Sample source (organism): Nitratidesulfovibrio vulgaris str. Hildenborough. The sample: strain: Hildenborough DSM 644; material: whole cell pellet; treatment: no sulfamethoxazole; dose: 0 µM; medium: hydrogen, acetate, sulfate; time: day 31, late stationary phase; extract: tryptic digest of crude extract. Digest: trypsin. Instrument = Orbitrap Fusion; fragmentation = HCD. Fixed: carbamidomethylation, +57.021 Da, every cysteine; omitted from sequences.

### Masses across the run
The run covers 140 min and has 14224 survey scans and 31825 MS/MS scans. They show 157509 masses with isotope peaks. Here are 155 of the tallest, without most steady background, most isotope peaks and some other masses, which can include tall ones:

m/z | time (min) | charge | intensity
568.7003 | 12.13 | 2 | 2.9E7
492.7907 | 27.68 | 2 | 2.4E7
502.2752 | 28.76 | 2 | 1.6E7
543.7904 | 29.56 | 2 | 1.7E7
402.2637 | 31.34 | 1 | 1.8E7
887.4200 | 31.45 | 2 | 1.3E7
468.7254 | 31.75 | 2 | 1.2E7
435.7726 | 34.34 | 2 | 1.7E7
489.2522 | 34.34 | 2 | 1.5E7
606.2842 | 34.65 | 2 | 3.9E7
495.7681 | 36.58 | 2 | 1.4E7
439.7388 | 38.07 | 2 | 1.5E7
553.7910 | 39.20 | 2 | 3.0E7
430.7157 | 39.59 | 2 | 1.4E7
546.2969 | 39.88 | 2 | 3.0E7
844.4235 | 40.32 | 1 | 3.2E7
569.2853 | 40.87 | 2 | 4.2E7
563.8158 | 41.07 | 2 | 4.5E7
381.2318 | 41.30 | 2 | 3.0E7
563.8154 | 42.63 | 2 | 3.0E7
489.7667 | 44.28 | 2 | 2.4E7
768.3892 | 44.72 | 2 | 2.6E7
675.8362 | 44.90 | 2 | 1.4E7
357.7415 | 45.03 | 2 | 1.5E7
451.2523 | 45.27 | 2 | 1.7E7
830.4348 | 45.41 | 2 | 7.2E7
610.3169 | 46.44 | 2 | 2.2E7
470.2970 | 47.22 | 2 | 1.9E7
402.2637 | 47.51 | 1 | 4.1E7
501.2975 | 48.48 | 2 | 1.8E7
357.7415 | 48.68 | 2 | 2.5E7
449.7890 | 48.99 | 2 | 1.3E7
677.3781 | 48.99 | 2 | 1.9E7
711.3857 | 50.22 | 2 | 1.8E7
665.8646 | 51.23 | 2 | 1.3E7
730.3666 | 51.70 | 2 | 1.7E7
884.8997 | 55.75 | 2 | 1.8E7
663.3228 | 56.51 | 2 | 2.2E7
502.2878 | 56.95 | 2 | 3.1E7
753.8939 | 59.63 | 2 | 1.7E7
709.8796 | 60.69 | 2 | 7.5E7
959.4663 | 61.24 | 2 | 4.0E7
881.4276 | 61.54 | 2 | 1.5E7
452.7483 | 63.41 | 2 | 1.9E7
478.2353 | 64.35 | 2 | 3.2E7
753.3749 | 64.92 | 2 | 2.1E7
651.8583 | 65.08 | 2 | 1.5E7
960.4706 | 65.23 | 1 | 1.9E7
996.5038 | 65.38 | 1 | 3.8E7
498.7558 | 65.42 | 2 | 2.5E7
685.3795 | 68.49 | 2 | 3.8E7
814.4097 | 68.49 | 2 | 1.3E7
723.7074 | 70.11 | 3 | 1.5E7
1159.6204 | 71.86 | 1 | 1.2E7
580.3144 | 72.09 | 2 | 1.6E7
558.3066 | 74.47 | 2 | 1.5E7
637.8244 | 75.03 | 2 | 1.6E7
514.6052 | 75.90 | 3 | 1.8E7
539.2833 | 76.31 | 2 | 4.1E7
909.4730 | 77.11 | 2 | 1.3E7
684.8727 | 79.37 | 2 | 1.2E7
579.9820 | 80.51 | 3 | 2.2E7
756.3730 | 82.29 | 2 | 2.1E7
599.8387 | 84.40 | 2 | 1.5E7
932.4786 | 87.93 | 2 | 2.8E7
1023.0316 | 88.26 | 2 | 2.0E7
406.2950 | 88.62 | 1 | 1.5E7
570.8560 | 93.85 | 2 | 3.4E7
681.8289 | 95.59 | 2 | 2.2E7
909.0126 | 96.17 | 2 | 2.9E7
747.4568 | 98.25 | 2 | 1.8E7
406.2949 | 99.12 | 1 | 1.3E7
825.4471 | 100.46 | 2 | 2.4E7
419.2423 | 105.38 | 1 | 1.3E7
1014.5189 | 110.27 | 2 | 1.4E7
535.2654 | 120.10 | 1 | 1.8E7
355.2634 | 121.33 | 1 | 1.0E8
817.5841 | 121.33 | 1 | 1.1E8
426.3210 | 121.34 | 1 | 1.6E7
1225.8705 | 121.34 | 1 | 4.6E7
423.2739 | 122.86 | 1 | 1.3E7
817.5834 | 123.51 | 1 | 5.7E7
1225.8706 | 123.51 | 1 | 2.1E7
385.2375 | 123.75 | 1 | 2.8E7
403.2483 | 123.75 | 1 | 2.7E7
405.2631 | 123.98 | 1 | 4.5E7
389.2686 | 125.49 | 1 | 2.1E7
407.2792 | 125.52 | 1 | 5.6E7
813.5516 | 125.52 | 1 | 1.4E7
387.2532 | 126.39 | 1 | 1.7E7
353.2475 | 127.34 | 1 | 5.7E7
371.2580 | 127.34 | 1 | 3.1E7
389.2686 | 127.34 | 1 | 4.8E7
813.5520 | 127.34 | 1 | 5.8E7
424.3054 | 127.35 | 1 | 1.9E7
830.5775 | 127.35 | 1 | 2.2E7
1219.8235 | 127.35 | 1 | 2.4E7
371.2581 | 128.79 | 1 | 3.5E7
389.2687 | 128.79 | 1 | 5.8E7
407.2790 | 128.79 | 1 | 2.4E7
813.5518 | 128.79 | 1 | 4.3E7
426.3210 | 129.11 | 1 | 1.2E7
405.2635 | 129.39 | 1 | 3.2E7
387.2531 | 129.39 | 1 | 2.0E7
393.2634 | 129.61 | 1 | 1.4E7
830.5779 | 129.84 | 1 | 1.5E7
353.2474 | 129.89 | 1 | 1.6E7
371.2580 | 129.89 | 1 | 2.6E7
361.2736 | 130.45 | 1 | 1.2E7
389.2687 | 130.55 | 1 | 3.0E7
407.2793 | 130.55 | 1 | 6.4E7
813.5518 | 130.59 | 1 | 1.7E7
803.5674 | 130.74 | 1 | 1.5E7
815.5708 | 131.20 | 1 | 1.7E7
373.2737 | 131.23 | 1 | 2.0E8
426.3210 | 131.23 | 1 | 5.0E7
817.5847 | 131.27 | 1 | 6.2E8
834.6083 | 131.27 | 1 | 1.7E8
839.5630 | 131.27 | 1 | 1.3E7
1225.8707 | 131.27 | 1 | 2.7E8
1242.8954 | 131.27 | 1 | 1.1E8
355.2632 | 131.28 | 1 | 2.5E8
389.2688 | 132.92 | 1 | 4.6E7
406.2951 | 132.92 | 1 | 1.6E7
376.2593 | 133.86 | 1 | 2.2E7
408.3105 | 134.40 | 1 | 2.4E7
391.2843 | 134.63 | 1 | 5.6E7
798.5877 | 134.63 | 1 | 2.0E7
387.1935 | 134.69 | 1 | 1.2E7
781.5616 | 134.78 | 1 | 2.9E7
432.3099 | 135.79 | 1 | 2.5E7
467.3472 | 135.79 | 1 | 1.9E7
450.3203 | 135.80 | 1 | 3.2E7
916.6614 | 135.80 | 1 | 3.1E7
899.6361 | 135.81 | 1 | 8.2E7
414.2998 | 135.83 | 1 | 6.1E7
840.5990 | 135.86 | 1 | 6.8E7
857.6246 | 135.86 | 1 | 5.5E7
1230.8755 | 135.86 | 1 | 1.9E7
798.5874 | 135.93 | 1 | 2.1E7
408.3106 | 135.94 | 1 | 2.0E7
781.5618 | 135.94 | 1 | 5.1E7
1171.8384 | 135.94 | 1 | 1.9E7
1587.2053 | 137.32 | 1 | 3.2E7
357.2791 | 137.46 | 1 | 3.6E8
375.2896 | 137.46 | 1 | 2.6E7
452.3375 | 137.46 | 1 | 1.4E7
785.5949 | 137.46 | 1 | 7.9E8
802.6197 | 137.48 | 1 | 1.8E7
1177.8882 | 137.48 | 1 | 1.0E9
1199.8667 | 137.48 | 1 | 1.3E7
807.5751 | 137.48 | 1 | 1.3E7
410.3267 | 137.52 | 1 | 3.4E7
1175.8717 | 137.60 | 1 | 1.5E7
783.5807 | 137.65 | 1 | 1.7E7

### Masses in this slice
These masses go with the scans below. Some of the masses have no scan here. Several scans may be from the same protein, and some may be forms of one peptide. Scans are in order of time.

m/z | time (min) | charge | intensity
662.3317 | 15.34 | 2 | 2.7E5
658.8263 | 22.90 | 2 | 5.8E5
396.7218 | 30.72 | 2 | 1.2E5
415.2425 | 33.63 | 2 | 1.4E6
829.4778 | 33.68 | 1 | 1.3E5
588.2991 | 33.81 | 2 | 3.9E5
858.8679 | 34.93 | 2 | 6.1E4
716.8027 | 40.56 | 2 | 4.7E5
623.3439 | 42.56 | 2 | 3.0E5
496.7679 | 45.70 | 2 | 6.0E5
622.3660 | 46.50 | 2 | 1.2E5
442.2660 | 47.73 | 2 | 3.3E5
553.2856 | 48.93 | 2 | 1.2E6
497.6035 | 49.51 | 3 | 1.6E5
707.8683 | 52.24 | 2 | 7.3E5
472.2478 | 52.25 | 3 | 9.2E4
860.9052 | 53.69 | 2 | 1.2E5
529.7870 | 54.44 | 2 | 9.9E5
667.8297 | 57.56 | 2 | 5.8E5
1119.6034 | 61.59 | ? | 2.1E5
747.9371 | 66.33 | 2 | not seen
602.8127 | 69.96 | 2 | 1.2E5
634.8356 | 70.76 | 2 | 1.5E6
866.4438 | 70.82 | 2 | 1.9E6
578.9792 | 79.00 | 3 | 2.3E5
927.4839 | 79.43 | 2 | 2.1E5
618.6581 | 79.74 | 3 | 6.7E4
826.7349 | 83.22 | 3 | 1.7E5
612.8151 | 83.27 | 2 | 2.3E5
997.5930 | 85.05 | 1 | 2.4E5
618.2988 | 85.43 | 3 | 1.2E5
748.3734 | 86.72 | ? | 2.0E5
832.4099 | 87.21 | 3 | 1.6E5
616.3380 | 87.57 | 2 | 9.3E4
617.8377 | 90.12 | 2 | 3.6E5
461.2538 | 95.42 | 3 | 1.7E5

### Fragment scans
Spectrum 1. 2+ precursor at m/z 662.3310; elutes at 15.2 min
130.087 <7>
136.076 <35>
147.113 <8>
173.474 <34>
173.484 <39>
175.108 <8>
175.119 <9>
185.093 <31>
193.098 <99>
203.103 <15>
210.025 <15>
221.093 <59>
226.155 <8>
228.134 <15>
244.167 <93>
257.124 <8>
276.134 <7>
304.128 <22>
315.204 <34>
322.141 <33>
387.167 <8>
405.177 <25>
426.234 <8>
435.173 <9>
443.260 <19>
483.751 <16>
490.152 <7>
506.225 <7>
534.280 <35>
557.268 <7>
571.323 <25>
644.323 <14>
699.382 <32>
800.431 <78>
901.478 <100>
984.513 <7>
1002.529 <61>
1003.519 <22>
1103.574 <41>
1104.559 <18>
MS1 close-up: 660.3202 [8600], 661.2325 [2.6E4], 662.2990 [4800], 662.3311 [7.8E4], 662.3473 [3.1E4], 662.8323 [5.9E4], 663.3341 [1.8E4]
Leading candidate: GYTTTTQQQAPK
Certainty: 0.99
Labelled peaks: 130.09 is y1-NH3, 136.08 is immonium Y, 147.11 is y1, 175.11 is TT-CO internal, 185.09 is TT-H2O internal, 193.10 is a2, 203.10 is TT internal, 221.09 is b2, 226.16 is y2-H2O, 244.17 is y2, 257.12 is QQ internal, 304.13 is b3-H2O, 315.20 is y3, 322.14 is b3, 405.18 is b4-H2O, 426.23 is y4-NH3, 443.26 is y4, 506.23 is b5-H2O, 571.32 is y5, 699.38 is y6, 800.43 is y7, 901.48 is y8, 984.51 is y9-H2O, 1002.53 is y9, 1103.57 is y10

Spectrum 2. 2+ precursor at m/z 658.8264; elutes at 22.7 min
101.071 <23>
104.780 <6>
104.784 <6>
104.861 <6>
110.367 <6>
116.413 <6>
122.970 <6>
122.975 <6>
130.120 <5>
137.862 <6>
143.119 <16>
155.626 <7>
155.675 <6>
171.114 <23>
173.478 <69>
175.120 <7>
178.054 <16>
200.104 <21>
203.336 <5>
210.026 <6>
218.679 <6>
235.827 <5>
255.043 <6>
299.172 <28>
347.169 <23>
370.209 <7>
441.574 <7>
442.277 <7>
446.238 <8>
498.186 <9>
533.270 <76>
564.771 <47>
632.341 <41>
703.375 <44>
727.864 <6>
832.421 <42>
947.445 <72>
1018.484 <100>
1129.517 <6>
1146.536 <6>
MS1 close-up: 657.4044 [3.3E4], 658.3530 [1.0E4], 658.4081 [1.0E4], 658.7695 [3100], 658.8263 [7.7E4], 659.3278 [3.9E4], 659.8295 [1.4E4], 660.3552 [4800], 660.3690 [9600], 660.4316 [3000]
Leading candidate: VAQADEAVSVGDR
Certainty: 0.99
Labelled peaks: 101.07 is immonium Q, 143.12 is a2, 171.11 is b2, 175.12 is y1, 200.10 is AQ internal, 299.17 is b3, 347.17 is y3, 370.21 is b4, 446.24 is y4, 533.27 is y5, 564.77 is y11-H2O 2+, 632.34 is y6, 703.38 is y7, 832.42 is y8, 947.45 is y9, 1018.48 is y10, 1129.52 is y11-NH3, 1146.54 is y11

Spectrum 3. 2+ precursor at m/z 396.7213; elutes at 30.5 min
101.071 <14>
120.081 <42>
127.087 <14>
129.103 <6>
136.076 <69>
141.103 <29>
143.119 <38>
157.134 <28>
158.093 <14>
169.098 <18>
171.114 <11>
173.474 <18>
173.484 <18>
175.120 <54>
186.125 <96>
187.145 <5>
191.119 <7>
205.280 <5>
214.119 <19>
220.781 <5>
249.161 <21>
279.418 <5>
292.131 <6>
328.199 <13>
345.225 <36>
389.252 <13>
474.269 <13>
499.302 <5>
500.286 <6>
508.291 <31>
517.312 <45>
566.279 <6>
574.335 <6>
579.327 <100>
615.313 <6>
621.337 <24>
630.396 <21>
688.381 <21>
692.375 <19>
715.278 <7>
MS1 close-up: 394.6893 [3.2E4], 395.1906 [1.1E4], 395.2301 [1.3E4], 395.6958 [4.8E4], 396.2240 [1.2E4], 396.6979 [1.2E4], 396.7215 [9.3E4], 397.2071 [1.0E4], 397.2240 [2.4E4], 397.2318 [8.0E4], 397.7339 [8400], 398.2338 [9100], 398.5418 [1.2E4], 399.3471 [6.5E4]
Leading candidate: NVAYGLR
Certainty: 0.95
Labelled peaks: 136.08 is immonium Y, 143.12 is VA-CO internal, 158.09 is y1-NH3, 171.11 is VA internal, 175.12 is y1, 186.13 is a2, 214.12 is b2, 292.13 is AYG internal, 328.20 is y3-NH3, 345.23 is y3, 508.29 is y4, 579.33 is y5

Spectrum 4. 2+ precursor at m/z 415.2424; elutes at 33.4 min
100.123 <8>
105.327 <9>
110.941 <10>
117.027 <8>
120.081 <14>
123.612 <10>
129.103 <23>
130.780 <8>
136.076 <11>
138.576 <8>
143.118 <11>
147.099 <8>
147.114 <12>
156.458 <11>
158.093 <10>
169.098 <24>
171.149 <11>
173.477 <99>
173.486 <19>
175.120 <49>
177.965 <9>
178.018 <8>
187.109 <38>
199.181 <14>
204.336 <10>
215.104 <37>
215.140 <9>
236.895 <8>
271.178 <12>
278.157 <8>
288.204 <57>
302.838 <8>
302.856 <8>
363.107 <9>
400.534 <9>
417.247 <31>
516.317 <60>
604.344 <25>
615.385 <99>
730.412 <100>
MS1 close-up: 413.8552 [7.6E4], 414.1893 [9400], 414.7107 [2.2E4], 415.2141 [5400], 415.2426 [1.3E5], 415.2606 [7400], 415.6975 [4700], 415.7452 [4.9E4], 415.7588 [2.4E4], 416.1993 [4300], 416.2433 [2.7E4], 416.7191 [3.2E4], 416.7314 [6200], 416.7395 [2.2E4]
Leading candidate: VDVVELR
Certainty: 0.99
Labelled peaks: 158.09 is y1-NH3, 175.12 is y1, 187.11 is a2, 215.10 is b2, 271.18 is y2-NH3, 288.20 is y2, 417.25 is y3, 516.32 is y4, 615.39 is y5, 730.41 is y6

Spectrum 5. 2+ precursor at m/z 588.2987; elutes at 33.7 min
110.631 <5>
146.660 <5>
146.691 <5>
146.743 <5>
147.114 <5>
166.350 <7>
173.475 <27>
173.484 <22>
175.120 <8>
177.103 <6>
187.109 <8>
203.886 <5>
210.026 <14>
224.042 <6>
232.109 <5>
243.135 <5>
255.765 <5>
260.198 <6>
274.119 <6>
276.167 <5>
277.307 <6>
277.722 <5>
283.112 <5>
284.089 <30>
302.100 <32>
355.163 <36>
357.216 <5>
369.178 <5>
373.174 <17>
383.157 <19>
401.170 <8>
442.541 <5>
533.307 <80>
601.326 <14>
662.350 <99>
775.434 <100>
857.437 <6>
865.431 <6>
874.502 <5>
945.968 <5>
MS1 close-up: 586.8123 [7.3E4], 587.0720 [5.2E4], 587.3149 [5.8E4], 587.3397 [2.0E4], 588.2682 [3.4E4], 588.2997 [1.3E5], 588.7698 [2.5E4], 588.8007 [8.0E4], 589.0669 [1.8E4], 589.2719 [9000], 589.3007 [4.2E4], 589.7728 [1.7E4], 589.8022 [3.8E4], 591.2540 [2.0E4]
Leading candidate: EGDVLEGTVTR
Certainty: 0.99
Labelled peaks: 175.12 is y1, 243.14 is LE internal, 276.17 is y2, 284.09 is b3-H2O, 302.10 is b3, 373.17 is a4, 383.16 is b4-H2O, 401.17 is b4, 533.31 is y5, 662.35 is y6, 775.43 is y7, 874.50 is y8

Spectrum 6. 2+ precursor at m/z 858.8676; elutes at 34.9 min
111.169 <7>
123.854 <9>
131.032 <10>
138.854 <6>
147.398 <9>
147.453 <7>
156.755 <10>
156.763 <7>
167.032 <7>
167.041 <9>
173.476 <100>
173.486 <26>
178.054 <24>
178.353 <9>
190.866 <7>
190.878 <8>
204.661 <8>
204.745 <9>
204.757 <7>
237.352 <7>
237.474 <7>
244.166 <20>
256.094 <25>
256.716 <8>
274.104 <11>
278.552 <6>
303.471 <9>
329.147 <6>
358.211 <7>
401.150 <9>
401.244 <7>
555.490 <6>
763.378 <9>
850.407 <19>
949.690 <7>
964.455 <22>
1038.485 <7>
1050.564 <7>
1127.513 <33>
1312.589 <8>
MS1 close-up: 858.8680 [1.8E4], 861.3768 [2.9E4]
Leading candidate: DTGMGQYNSGNYANPK
Certainty: 0.99
Labelled peaks: 244.17 is y2, 256.09 is b3-H2O, 274.10 is b3, 358.21 is y3, 763.38 is y7, 850.41 is y8, 964.46 is y9, 1127.51 is y10, 1312.59 is y12

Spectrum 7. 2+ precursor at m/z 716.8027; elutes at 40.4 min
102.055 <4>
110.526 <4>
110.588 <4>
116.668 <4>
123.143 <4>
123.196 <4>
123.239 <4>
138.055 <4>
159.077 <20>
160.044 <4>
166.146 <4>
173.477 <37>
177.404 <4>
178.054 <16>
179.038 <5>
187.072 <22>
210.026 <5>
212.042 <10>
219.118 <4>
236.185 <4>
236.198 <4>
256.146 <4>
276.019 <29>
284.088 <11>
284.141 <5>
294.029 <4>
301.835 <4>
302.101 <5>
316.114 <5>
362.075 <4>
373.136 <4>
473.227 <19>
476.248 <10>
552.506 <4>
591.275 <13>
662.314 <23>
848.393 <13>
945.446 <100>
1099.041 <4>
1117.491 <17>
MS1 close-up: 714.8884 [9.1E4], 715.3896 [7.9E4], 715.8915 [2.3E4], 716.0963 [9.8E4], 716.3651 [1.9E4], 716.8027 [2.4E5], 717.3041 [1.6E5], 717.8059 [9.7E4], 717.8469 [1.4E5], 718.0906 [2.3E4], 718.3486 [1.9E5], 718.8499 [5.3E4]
Leading candidate: DAEGDPWADATER
Certainty: 0.99
Labelled peaks: 102.06 is immonium E, 159.08 is a2, 187.07 is b2, 256.15 is PW-CO internal, 284.09 is EGD-H2O internal, 284.14 is PW internal, 302.10 is EGD internal, 316.11 is b3, 373.14 is b4, 473.23 is y8 2+, 476.25 is y4, 591.28 is y5, 662.31 is y6, 848.39 is y7, 945.45 is y8, 1117.49 is y10

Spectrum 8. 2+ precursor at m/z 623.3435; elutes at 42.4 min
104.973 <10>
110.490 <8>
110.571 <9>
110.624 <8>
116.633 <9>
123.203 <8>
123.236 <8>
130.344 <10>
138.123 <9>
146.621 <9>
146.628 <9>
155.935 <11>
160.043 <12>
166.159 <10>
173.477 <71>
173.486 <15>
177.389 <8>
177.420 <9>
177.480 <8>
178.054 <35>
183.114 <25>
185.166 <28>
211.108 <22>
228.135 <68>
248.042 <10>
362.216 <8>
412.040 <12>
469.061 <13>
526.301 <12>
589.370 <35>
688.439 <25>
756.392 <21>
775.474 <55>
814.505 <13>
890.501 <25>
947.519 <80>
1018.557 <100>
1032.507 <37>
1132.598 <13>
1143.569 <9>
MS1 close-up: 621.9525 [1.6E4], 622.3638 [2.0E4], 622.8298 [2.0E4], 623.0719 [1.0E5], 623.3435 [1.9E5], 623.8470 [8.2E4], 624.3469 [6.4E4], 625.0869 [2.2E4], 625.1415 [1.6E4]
Leading candidate: LNAGDSVTLTVR
Certainty: 0.99
Labelled peaks: 211.11 is b2-NH3, 228.14 is b2, 589.37 is y5, 688.44 is y6, 775.47 is y7, 890.50 is y8, 947.52 is y9, 1018.56 is y10, 1132.60 is y11

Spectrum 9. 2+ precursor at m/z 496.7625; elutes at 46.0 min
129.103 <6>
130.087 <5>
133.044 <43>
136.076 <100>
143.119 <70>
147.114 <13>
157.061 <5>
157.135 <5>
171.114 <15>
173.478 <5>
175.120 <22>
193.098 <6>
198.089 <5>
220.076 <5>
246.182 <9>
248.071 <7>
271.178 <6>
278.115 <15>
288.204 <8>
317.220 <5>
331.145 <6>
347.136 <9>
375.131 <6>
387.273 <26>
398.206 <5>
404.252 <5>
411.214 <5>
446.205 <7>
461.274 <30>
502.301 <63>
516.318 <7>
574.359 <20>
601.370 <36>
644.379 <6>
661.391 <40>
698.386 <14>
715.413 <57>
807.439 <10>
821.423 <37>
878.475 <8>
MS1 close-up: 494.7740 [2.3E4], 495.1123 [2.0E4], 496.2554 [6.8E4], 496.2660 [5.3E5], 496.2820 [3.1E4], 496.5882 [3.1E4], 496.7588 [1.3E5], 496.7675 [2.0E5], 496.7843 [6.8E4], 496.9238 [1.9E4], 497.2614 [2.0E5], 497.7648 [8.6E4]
Leading candidate: GGYNVDVLR
Certainty: 0.99
Labelled peaks: 136.08 is immonium Y, 175.12 is y1, 271.18 is y2-NH3, 278.12 is b3, 288.20 is y2, 375.13 is b4-NH3, 387.27 is y3, 502.30 is y4, 601.37 is y5, 698.39 is y6-NH3, 715.41 is y6, 878.48 is y7
Apparently also in the isolation window: GLCSLGSAVK [z=2] - 147.11 is y1, 171.11 is b2, 246.18 is y2, 317.22 is y3, 331.15 is b3, 404.25 is y4, 461.27 is y5, 574.36 is y6, 661.39 is y7, 821.42 is y8

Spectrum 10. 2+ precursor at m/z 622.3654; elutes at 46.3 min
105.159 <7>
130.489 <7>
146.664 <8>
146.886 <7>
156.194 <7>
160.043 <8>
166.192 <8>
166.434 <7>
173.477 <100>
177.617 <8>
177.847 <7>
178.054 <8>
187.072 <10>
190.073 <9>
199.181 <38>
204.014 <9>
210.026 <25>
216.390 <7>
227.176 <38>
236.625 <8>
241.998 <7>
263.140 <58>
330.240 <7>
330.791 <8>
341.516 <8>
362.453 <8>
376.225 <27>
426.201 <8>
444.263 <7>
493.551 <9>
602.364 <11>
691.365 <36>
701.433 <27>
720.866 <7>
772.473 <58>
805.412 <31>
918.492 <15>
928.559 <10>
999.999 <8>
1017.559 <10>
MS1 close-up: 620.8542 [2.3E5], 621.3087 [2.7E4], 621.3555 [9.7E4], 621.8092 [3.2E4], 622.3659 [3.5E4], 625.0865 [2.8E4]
Leading candidate: ILVINPGSTTTK
Certainty: 0.90
Labelled peaks: 199.18 is a2, 227.18 is b2, 691.37 is y7, 805.41 is y8, 918.49 is y9, 1017.56 is y10

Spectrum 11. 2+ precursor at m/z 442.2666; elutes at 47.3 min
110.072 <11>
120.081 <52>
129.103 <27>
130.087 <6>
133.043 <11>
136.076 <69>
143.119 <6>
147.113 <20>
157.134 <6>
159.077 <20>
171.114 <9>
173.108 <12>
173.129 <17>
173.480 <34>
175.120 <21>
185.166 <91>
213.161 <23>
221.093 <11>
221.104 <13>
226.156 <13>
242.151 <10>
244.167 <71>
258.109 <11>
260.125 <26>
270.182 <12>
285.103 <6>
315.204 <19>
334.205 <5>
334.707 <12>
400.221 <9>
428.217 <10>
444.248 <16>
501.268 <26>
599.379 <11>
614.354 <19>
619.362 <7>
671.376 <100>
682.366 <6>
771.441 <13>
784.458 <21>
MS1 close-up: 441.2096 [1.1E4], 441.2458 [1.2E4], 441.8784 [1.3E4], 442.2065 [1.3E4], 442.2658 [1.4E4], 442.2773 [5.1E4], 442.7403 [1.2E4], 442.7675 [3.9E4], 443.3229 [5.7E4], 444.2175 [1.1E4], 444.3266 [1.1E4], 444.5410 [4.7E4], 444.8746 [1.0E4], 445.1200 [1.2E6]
Leading candidate: VLGIGEAPK
Certainty: 0.99
Labelled peaks: 129.10 is y1-H2O, 130.09 is y1-NH3, 143.12 is LG-CO internal, 147.11 is y1, 171.11 is LG internal, 185.17 is a2, 213.16 is b2, 226.16 is y2-H2O, 244.17 is y2, 258.11 is GEA internal, 270.18 is b3, 315.20 is y3, 444.25 is y4, 501.27 is y5, 614.35 is y6, 671.38 is y7, 784.46 is y8

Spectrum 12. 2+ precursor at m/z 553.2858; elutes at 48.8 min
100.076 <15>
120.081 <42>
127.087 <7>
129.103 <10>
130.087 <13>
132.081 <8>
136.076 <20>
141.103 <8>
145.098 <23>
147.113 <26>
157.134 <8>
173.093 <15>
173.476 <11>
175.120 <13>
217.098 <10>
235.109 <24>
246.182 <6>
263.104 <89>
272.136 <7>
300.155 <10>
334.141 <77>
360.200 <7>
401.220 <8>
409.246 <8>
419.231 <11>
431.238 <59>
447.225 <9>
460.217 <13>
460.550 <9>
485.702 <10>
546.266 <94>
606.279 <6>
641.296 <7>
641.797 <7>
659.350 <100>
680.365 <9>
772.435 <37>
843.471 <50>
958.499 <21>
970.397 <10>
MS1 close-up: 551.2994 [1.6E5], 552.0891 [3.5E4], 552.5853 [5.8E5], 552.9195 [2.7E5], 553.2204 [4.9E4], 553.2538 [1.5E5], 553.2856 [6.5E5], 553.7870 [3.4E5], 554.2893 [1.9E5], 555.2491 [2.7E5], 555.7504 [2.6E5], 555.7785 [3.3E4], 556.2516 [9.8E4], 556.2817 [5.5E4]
Leading candidate: FDALIDAANR
Certainty: 0.99
Labelled peaks: 120.08 is immonium F, 175.12 is y1, 235.11 is a2, 263.10 is b2, 272.14 is y2-NH3, 300.16 is DAL internal, 334.14 is b3, 360.20 is y3, 419.23 is a4, 431.24 is y4, 447.23 is b4, 546.27 is y5, 659.35 is y6, 772.44 is y7, 843.47 is y8, 958.50 is y9

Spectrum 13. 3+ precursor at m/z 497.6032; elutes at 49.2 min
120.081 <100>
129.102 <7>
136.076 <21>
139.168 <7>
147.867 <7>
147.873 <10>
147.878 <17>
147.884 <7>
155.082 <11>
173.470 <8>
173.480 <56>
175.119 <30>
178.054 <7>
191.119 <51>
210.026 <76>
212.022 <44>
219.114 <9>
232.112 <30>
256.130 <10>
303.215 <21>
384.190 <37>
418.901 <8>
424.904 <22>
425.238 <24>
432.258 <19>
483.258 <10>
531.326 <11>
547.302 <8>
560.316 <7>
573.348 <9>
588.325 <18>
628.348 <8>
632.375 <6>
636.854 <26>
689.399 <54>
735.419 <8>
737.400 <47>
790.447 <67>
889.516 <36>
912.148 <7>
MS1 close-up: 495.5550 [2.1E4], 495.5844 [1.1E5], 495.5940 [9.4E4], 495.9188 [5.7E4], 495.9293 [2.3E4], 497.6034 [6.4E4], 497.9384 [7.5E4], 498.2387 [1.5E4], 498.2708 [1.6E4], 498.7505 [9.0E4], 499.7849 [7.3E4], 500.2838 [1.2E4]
Leading candidate: FAPGTQVTGTVEKR
Certainty: 0.99
Labelled peaks: 120.08 is immonium F, 155.08 is PG internal, 175.12 is y1, 191.12 is a2, 219.11 is b2, 256.13 is PGT internal, 303.22 is y2, 384.19 is PGTQ internal, 424.90 is y12 3+, 425.24 is y12 3+ iso1, 432.26 is y3, 483.26 is PGTQV internal, 531.33 is y4, 588.33 is y11 2+, 632.38 is y5, 636.85 is y12 2+, 689.40 is y6, 790.45 is y7, 889.52 is y8

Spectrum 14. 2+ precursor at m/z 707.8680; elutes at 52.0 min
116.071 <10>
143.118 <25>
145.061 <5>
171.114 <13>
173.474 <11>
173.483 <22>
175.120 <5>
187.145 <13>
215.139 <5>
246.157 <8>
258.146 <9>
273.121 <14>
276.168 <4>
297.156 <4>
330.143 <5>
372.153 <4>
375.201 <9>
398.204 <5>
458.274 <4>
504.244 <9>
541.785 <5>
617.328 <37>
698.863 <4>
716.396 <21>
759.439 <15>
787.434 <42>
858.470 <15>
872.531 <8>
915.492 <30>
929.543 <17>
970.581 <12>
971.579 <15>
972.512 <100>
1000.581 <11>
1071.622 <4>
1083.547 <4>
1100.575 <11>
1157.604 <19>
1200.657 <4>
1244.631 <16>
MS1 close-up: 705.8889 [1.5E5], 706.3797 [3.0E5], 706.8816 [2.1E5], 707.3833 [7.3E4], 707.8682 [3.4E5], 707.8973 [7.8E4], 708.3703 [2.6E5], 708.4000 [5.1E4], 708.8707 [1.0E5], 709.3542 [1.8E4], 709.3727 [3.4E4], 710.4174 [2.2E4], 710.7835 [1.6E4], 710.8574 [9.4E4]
Leading candidate: GLSGQGGAAVLEEAR
Certainty: 0.99
Labelled peaks: 143.12 is a2, 145.06 is SG internal, 171.11 is b2, 175.12 is y1, 246.16 is y2, 258.15 is b3, 273.12 is SGQ internal, 297.16 is b4-H2O, 330.14 is SGQG internal, 375.20 is y3, 504.24 is y4, 541.79 is y11-H2O 2+, 617.33 is y5, 698.86 is parent-H2O 2+, 716.40 is y6, 787.43 is y7, 858.47 is y8, 915.49 is y9, 972.51 is y10, 1083.55 is y11-NH3, 1100.58 is y11, 1157.60 is y12, 1244.63 is y13

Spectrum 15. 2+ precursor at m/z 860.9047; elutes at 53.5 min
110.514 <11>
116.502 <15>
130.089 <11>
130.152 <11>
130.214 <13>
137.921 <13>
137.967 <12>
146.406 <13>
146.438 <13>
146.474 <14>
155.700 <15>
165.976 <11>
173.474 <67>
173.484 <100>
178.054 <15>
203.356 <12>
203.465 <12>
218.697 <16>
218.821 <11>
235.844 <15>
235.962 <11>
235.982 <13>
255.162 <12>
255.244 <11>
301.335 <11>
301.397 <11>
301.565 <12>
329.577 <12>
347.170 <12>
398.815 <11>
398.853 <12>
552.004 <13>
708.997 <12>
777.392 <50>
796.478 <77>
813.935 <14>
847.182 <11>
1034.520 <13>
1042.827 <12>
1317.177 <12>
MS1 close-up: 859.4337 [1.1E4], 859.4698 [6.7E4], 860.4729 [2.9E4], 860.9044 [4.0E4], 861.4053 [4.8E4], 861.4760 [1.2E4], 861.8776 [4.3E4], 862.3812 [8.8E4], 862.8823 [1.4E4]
Leading candidate: ELEEADGSLPYAVGDR
Certainty: 0.45
Labelled peaks: 347.17 is y3, 777.39 is y7, 1034.52 is y10

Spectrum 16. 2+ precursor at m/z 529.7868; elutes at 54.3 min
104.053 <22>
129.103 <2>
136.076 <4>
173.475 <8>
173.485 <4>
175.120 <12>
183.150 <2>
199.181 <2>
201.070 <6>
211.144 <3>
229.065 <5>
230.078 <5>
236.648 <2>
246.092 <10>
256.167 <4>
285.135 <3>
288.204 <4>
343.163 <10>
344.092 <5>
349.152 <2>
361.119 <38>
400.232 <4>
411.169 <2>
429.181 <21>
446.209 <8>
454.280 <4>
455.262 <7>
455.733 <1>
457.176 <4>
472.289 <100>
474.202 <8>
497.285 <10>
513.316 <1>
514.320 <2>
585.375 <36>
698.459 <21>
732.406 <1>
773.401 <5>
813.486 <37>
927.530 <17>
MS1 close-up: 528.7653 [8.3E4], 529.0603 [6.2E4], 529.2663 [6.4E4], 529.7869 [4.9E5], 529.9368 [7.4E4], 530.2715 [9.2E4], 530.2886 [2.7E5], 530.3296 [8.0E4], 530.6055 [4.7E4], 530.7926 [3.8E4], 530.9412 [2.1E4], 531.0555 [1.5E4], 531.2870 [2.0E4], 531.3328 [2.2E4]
Leading candidate: MNDLIPISR
Certainty: 0.99
Labelled peaks: 104.05 is immonium M, 175.12 is y1, 183.15 is IP-CO internal, 211.14 is IP internal, 229.07 is b2-NH3, 230.08 is ND internal, 236.65 is y4 2+, 246.09 is b2, 343.16 is NDL internal, 344.09 is b3-NH3, 361.12 is b3, 446.21 is a4, 454.28 is y4-H2O, 455.26 is y4-NH3, 457.18 is b4-NH3, 472.29 is y4, 474.20 is b4, 585.38 is y5, 698.46 is y6, 813.49 is y7, 927.53 is y8

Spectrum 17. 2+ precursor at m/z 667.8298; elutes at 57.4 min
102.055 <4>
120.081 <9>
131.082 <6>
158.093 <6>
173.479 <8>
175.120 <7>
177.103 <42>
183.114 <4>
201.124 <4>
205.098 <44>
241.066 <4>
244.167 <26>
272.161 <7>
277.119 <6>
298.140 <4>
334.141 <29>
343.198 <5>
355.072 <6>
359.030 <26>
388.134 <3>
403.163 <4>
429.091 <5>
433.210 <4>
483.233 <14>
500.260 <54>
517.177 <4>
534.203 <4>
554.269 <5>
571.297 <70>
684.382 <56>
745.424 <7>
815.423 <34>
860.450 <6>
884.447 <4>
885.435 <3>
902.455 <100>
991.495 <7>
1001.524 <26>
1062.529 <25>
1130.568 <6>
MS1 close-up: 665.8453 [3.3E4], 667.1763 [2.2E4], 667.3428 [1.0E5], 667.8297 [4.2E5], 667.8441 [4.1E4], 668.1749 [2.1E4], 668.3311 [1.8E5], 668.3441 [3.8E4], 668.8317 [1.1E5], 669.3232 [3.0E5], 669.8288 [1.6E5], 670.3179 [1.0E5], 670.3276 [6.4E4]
Leading candidate: GFEVSMIAPNNR
Certainty: 0.99
Labelled peaks: 102.06 is immonium E, 120.08 is immonium F, 158.09 is y1-NH3, 175.12 is y1, 177.10 is a2, 205.10 is b2, 277.12 is FE internal, 334.14 is b3, 433.21 is b4, 483.23 is y4-NH3, 500.26 is y4, 554.27 is y5-NH3, 571.30 is y5, 684.38 is y6, 815.42 is y7, 884.45 is y8-H2O, 885.44 is y8-NH3, 902.46 is y8, 1001.52 is y9, 1130.57 is y10

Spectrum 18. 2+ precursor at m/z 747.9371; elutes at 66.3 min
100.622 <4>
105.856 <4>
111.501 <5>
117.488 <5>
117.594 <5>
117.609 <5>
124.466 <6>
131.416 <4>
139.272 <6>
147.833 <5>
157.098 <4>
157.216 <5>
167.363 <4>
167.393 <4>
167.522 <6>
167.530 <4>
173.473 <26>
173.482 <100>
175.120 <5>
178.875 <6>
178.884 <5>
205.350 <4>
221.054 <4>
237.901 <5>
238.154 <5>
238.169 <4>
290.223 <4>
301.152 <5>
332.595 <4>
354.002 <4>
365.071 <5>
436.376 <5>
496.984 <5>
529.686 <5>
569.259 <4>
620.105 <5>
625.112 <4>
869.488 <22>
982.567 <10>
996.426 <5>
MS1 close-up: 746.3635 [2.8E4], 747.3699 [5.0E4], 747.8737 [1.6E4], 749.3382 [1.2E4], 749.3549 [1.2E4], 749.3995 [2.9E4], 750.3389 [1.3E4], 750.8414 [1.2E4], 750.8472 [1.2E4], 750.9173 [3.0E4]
Leading candidate: TAQLVLPANELVAR
Certainty: 0.70
Labelled peaks: 175.12 is y1, 301.15 is b3, 869.49 is y8, 982.57 is y9

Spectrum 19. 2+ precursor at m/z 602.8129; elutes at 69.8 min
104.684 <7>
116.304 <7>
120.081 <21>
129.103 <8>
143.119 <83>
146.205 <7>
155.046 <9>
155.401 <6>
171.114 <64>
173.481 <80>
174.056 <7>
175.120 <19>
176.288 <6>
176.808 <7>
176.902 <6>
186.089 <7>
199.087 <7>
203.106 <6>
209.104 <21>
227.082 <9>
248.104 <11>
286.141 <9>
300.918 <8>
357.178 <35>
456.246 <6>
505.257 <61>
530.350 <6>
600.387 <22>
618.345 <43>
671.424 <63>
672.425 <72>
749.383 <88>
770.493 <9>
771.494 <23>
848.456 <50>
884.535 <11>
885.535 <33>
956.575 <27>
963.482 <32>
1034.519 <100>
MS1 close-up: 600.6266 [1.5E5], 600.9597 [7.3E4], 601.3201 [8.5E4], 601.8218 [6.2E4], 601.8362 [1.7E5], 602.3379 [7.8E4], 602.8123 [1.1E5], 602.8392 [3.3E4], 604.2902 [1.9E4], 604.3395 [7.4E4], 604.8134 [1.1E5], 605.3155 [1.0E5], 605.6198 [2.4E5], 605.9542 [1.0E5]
Leading candidate: AVADVMLGLCR
Certainty: 0.99
Labelled peaks: 143.12 is a2, 171.11 is b2, 175.12 is y1, 286.14 is VAD internal, 357.18 is b4, 456.25 is b5, 505.26 is y4, 618.35 is y5, 749.38 is y6, 848.46 is y7, 963.48 is y8, 1034.52 is y9

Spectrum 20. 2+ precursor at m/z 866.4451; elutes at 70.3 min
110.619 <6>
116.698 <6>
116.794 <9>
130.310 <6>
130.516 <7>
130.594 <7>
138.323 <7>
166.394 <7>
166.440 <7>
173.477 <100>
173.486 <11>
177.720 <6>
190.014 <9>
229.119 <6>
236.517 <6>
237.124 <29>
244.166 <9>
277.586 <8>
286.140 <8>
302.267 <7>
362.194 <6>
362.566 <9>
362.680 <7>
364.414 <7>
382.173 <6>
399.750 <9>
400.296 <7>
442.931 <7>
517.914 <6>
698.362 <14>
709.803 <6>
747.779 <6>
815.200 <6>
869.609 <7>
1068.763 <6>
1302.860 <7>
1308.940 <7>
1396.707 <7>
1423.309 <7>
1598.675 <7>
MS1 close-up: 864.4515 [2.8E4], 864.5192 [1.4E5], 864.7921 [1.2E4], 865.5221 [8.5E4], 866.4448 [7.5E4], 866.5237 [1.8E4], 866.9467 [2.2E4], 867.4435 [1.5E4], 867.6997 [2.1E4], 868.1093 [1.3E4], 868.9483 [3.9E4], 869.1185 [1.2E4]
Leading candidate: VEGVIALDGENIYDPK
Certainty: 0.60
Labelled peaks: 229.12 is b2, 244.17 is y2, 286.14 is b3

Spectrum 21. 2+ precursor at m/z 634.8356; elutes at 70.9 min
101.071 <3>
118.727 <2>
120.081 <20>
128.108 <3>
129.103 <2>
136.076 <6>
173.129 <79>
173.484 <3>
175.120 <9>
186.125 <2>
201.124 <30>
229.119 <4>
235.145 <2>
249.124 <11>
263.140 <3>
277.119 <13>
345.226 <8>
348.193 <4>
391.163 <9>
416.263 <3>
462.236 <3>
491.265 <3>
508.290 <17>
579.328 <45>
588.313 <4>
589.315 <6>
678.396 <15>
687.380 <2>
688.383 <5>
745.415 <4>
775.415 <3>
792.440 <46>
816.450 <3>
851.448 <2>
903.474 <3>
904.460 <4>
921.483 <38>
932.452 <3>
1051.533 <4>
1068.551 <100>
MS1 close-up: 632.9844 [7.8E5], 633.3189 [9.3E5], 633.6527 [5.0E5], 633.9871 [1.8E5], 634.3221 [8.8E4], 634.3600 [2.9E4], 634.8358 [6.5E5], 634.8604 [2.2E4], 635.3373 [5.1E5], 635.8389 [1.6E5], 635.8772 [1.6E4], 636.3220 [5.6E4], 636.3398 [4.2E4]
Against scan 3, this peptide measures about 476.23 Da heavier. Recurring here: that scan's y1, y3, y4 and y5.
Leading candidate: TVFENVAYGLR
Certainty: 0.99
Labelled peaks: 120.08 is immonium F, 136.08 is immonium Y, 173.13 is a2, 175.12 is y1, 201.12 is b2, 249.12 is FE-CO internal, 277.12 is FE internal, 345.23 is y3, 348.19 is b3, 391.16 is FEN internal, 491.27 is y4-NH3, 508.29 is y4, 579.33 is y5, 678.40 is y6, 775.42 is y7-NH3, 792.44 is y7, 903.47 is y8-H2O, 904.46 is y8-NH3, 921.48 is y8, 1051.53 is y9-NH3, 1068.55 is y9

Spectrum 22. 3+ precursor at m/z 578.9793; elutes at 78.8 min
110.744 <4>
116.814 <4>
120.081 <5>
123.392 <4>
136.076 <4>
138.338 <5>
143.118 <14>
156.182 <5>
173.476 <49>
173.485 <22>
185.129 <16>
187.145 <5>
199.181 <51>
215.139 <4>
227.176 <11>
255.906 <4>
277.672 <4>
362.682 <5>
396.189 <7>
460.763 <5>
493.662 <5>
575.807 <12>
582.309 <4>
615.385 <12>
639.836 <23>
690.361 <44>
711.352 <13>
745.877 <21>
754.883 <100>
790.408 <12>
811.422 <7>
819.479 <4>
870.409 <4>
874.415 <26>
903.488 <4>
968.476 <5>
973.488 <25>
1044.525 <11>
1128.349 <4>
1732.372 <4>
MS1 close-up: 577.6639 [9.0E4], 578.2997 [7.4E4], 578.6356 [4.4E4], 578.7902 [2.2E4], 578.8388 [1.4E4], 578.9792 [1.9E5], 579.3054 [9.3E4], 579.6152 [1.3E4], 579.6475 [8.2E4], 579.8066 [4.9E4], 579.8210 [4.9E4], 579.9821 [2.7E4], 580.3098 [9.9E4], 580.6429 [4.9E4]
Leading candidate: LIETGATEIMFTRPR
Certainty: 0.90
Labelled peaks: 120.08 is immonium F, 199.18 is a2, 227.18 is b2, 460.76 is y7 2+, 575.81 is y9 2+, 639.84 is y11 2+, 690.36 is y12 2+, 745.88 is y13-H2O 2+, 754.88 is y13 2+, 790.41 is y6-NH3, 811.42 is y14 2+, 903.49 is y7-NH3
Apparently also in the isolation window: IAVYEMLYR [z=2] - 185.13 is b2, 582.31 is y4, 711.35 is y5, 874.42 is y6, 973.49 is y7, 1044.53 is y8

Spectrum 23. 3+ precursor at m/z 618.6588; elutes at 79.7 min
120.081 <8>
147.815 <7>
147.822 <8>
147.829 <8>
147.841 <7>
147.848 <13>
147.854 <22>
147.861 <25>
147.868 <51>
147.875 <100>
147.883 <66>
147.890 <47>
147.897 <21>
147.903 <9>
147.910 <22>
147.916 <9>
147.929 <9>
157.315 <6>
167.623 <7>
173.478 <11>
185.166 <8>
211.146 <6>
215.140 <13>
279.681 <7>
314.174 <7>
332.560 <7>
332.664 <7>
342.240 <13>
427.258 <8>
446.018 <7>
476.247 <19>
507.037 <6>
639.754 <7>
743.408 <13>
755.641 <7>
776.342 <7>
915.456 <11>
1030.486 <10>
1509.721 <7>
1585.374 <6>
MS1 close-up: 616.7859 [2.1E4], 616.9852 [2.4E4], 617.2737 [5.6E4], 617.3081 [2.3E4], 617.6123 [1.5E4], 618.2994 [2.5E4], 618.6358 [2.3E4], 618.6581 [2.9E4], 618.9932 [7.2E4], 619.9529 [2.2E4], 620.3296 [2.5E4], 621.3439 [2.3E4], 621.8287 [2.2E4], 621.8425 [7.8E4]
Leading candidate: IVDVVNALDGDGPITAER
Certainty: 0.90
Labelled peaks: 185.17 is a2, 427.26 is b4, 476.25 is y4, 743.41 is y7, 915.46 is y9, 1030.49 is y10

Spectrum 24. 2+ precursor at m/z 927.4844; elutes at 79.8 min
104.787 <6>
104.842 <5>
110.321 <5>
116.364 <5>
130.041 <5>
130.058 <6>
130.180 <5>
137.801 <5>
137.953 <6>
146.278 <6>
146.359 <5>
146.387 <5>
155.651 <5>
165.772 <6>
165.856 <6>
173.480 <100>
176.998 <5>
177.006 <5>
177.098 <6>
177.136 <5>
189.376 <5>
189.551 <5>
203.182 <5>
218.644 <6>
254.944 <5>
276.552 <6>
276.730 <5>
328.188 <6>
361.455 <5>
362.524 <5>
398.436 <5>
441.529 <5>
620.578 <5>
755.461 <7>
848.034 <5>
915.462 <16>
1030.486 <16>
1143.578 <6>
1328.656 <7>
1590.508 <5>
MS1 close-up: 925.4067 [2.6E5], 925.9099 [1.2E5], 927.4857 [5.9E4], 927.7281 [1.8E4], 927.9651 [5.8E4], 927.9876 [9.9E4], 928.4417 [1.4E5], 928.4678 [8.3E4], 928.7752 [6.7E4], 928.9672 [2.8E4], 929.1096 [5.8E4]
Leading candidate: IVDVVNALDGDGPITAER
Certainty: 0.90
Labelled peaks: 328.19 is b3, 915.46 is y9, 1030.49 is y10, 1143.58 is y11, 1328.66 is y13

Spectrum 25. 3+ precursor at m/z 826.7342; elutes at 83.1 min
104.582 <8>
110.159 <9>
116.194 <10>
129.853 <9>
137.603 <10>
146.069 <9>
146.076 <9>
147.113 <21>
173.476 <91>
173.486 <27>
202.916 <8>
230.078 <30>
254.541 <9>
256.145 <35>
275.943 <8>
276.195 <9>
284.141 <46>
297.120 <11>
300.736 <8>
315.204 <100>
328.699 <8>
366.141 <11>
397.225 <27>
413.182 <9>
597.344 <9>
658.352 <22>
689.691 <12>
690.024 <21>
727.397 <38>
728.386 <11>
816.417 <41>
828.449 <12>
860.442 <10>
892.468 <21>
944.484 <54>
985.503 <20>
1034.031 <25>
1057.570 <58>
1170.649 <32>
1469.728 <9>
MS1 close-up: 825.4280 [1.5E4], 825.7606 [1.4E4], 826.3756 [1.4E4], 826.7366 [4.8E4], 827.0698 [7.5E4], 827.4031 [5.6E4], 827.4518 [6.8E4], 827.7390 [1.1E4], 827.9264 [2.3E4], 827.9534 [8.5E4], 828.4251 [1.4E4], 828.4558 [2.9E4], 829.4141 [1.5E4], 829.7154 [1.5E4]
Leading candidate: (pyro)-QAGGDPWETVGDRLEQDQVVPAK
Certainty: 0.90
Labelled peaks: 147.11 is y1, 230.08 is GGD internal, 297.12 is b4, 315.20 is y3, 413.18 is PWE internal, 892.47 is y16 2+, 985.50 is y17 2+, 1034.03 is y18 2+
Apparently also in the isolation window: LSPWILQGTPEASVR [z=2] - 597.34 is b5, 658.35 is y6, 816.42 is y8, 944.48 is y9, 1057.57 is y10, 1170.65 is y11

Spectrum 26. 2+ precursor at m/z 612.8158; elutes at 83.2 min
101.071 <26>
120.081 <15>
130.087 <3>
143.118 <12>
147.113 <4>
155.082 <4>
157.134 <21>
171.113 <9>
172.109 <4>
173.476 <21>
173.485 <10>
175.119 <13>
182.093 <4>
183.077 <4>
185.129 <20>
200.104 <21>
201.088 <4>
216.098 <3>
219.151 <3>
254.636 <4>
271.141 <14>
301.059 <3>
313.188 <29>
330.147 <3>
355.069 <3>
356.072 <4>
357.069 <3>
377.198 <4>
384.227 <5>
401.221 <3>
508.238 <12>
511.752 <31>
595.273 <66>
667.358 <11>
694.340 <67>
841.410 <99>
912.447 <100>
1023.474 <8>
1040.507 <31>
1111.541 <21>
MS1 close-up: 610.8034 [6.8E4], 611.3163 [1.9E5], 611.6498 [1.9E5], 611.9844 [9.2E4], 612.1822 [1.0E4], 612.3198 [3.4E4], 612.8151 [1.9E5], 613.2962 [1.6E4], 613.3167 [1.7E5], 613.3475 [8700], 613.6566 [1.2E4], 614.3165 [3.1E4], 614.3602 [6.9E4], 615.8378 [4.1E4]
Leading candidate: IAQAFVSMMAR
Certainty: 0.99
Labelled peaks: 101.07 is immonium Q, 120.08 is immonium F, 157.13 is a2, 172.11 is AQ-CO internal, 175.12 is y1, 185.13 is b2, 200.10 is AQ internal, 271.14 is AQA internal, 313.19 is b3, 377.20 is y3, 384.23 is b4, 508.24 is y4, 511.75 is y9-H2O 2+, 595.27 is y5, 694.34 is y6, 841.41 is y7, 912.45 is y8, 1023.47 is y9-NH3, 1040.51 is y9, 1111.54 is y10

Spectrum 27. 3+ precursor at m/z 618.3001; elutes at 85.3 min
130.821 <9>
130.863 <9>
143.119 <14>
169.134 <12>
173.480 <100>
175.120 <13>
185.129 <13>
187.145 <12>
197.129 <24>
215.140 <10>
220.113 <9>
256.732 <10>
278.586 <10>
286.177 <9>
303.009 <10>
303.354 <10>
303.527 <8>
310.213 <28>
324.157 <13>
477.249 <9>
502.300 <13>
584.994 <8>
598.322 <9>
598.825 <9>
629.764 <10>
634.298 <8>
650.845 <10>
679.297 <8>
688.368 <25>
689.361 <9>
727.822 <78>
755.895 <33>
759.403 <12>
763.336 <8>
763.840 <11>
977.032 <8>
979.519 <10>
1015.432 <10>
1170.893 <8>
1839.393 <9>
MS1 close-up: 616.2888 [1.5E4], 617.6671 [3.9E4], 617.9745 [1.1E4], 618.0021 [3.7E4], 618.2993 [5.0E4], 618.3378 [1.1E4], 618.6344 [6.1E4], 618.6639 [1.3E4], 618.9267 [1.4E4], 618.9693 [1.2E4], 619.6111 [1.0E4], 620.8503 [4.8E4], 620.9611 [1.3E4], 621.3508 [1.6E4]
Leading candidate: ITLAPVGDAGHGGDDGSWK
Certainty: 0.90
Labelled peaks: 187.15 is a2, 197.13 is b2-H2O, 215.14 is b2, 286.18 is TLA internal, 310.21 is b3-H2O, 477.25 is y4, 629.76 is y13 2+, 679.30 is y14 2+, 727.82 is y15 2+, 763.34 is y16 2+, 763.84 is y16 2+ iso1, 1015.43 is y10
Apparently also in the isolation window: IALEQTPPELAADIVDR [z=3] - 175.12 is y1, 185.13 is b2, 502.30 is y4, 688.37 is y6, 759.40 is y7, 979.52 is b9

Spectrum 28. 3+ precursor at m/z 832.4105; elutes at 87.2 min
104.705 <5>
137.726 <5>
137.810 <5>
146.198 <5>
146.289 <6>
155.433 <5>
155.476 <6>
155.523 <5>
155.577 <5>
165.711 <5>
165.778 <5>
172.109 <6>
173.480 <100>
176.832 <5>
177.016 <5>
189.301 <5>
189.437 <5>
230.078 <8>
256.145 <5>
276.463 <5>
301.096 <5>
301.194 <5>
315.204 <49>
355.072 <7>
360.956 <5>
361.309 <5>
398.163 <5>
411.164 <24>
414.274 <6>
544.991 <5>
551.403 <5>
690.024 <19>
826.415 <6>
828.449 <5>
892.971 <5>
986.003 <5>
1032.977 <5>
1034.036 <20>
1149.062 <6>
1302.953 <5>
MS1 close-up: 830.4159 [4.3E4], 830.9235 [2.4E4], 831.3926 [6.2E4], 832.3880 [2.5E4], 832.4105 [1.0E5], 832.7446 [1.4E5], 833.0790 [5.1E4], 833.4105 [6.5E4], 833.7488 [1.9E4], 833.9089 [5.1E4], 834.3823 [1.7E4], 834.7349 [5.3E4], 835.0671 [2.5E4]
Leading candidate: QAGGDPWETVGDRLEQDQVVPAK
Certainty: 0.60
Labelled peaks: 172.11 is a2, 230.08 is GGD internal, 315.20 is y3, 411.16 is b5-H2O, 414.27 is y4, 826.42 is parent-H2O 3+, 1032.98 is b19-NH3 2+, 1034.04 is y18 2+

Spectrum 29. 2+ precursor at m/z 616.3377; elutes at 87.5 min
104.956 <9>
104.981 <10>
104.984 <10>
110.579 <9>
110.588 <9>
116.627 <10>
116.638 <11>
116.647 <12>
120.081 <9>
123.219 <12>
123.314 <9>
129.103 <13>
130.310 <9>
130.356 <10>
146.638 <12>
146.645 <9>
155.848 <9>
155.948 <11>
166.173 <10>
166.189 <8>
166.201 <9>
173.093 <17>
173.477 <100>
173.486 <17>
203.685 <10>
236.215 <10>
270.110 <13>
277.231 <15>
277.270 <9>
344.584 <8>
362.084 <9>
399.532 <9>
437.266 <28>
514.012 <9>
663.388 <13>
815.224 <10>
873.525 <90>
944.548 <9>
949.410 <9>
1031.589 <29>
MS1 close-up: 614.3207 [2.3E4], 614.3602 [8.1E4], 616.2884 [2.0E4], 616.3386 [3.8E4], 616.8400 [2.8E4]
Leading candidate: AESAPLIDFLR
Certainty: 0.90
Labelled peaks: 120.08 is immonium F, 173.09 is a2, 270.11 is b3-H2O, 437.27 is y7 2+, 663.39 is y5, 873.53 is y7, 1031.59 is y9

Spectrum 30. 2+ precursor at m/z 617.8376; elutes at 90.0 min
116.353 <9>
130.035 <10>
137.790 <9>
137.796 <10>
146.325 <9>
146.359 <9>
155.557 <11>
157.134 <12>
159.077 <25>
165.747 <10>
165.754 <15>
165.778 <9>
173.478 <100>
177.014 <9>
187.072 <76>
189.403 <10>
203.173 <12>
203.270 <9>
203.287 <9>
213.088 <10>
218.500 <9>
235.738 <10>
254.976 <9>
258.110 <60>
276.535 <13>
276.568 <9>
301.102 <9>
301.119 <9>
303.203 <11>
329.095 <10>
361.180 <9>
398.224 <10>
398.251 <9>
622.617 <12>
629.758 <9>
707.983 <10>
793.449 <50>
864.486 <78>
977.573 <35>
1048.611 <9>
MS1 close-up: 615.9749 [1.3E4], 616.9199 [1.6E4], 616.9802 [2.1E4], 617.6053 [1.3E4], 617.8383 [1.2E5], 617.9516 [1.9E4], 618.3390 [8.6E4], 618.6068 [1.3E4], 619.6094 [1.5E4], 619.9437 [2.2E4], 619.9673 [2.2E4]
Leading candidate: DAALATFLEGVK
Certainty: 0.90
Labelled peaks: 159.08 is a2, 187.07 is b2, 258.11 is b3, 303.20 is y3, 793.45 is y7, 864.49 is y8, 977.57 is y9, 1048.61 is y10

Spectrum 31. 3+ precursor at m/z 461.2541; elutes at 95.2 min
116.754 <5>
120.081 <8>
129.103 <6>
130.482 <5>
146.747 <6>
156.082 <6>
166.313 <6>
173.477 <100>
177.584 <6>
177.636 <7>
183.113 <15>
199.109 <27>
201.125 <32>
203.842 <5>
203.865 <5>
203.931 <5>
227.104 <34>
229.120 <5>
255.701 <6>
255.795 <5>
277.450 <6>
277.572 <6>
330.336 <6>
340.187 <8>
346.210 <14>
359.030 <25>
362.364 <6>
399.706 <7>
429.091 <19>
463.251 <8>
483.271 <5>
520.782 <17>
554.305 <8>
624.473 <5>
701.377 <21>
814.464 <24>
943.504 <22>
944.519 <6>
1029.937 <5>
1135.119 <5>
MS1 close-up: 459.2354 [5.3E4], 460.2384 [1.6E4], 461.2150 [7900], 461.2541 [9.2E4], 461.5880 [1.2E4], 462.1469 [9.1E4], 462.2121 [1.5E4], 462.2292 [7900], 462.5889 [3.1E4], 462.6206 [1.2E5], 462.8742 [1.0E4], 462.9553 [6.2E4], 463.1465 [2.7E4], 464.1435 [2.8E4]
Leading candidate: EVLPELFAHAGAK
Certainty: 0.99
Labelled peaks: 120.08 is immonium F, 129.10 is y1-H2O, 201.13 is a2, 229.12 is b2, 340.19 is LPE internal, 346.21 is y4, 463.25 is y9-H2O 2+, 483.27 is y5, 520.78 is y10 2+, 554.31 is y6, 701.38 is y7, 814.46 is y8, 943.50 is y9

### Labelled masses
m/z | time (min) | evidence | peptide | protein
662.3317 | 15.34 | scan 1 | GYTTTTQQQAPK | Oligopeptide/dipeptide ABC transporter, periplasmic oligopeptide/dipeptide-binding protein (Q72FP4)
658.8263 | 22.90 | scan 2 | VAQADEAVSVGDR | Ribosomal protein S1, putative (Q72C15)
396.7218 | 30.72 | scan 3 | NVAYGLR | pstB
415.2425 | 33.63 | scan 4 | VDVVELR | pstB
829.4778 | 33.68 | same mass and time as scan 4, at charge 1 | VDVVELR | pstB
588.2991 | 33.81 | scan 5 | EGDVLEGTVTR | Ribosomal protein S1, putative (Q72C15)
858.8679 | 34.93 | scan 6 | DTGMGQYNSGNYANPK | Oligopeptide/dipeptide ABC transporter, periplasmic oligopeptide/dipeptide-binding protein (Q72FP4)
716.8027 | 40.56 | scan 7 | DAEGDPWADATER | Ribosomal protein S1, putative (Q72C15)
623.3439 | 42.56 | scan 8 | LNAGDSVTLTVR | Ribosomal protein S1, putative (Q72C15)
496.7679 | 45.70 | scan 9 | GGYNVDVLR | Ribosomal protein S1, putative (Q72C15)
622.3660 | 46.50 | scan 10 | ILVINPGSTTTK | buk
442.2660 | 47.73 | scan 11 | VLGIGEAPK | Ribosomal protein S1, putative (Q72C15)
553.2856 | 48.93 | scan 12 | FDALIDAANR | Oligopeptide/dipeptide ABC transporter, periplasmic oligopeptide/dipeptide-binding protein (Q72FP4)
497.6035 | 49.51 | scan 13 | FAPGTQVTGTVEKR | Ribosomal protein S1, putative (Q72C15)
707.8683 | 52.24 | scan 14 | GLSGQGGAAVLEEAR | Ribosomal protein S1, putative (Q72C15)
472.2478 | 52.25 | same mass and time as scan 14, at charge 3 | GLSGQGGAAVLEEAR | Ribosomal protein S1, putative (Q72C15)
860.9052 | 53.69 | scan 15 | ELEEADGSLPYAVGDR (only a guess) | Ribosomal protein S1, putative (Q72C15), if the peptide is right
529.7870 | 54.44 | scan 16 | MNDLIPISR | pstB
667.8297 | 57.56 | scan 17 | GFEVSMIAPNNR | Oligopeptide/dipeptide ABC transporter, periplasmic oligopeptide/dipeptide-binding protein (Q72FP4)
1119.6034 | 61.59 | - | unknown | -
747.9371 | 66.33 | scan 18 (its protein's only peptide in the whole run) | TAQLVLPANELVAR (uncertain) | Lipoprotein, putative (Q72CE4), if the peptide is right (rests on one peptide)
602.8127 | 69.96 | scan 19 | AVADVMLGLCR | thyX
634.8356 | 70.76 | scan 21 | TVFENVAYGLR | pstB
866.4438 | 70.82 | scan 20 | VEGVIALDGENIYDPK (uncertain) | pstB, if the peptide is right
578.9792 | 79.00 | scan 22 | LIETGATEIMFTRPR | pstB
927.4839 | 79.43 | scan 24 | IVDVVNALDGDGPITAER | buk
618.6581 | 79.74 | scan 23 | IVDVVNALDGDGPITAER | buk
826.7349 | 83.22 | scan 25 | (pyro)-QAGGDPWETVGDRLEQDQVVPAK | Ribosomal protein S1, putative (Q72C15)
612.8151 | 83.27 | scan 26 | IAQAFVSMMAR | Oligopeptide/dipeptide ABC transporter, periplasmic oligopeptide/dipeptide-binding protein (Q72FP4)
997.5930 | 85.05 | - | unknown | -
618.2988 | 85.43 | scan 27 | ITLAPVGDAGHGGDDGSWK | Ribosomal protein S1, putative (Q72C15)
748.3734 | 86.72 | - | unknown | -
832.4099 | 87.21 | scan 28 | QAGGDPWETVGDRLEQDQVVPAK (uncertain) | Ribosomal protein S1, putative (Q72C15), if the peptide is right
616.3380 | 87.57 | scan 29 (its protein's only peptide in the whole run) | AESAPLIDFLR | Transcriptional regulator domain protein (Q729N1) (rests on one peptide)
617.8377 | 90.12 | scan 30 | DAALATFLEGVK | Ribosomal protein S1, putative (Q72C15)
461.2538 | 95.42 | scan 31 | EVLPELFAHAGAK | thyX

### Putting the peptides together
- Scans 1, 6, 12, 17 and 26: 5 peptides of Oligopeptide/dipeptide ABC transporter, periplasmic oligopeptide/dipeptide-binding protein (DVU_0169, Q72FP4). These scans cover residues 313-324, 354-365, 372-382 and 434-459 of its 520 residues.
- Scans 2, 5, 7, 8, 9, 11, 13, 14, 25, 27 and 30: 11 peptides of Ribosomal protein S1, putative (DVU_1469, Q72C15). These scans cover residues 98-112, 128-136, 189-211, 239-251, 256-264, 276-298, 363-389, 423-434 and 443-461 of its 487 residues. Scans 15 and 28 may belong here too.
- Scans 3, 4, 16, 21 and 22: 5 peptides of Phosphate import ATP-binding protein PstB (pstB, Q72D46). These scans cover residues 57-65, 82-88, 104-114 and 228-242 of its 255 residues. Scan 20 may belong here too.
- Scans 10, 23 and 24: 2 peptides of Probable butyrate kinase (buk, Q72EF0). These scans cover residues 14-25 and 207-224 of its 372 residues.
- Scans 19 and 31: 2 peptides of Flavin-dependent thymidylate synthase (thyX, Q729U4). These scans cover residues 197-220 of its 245 residues.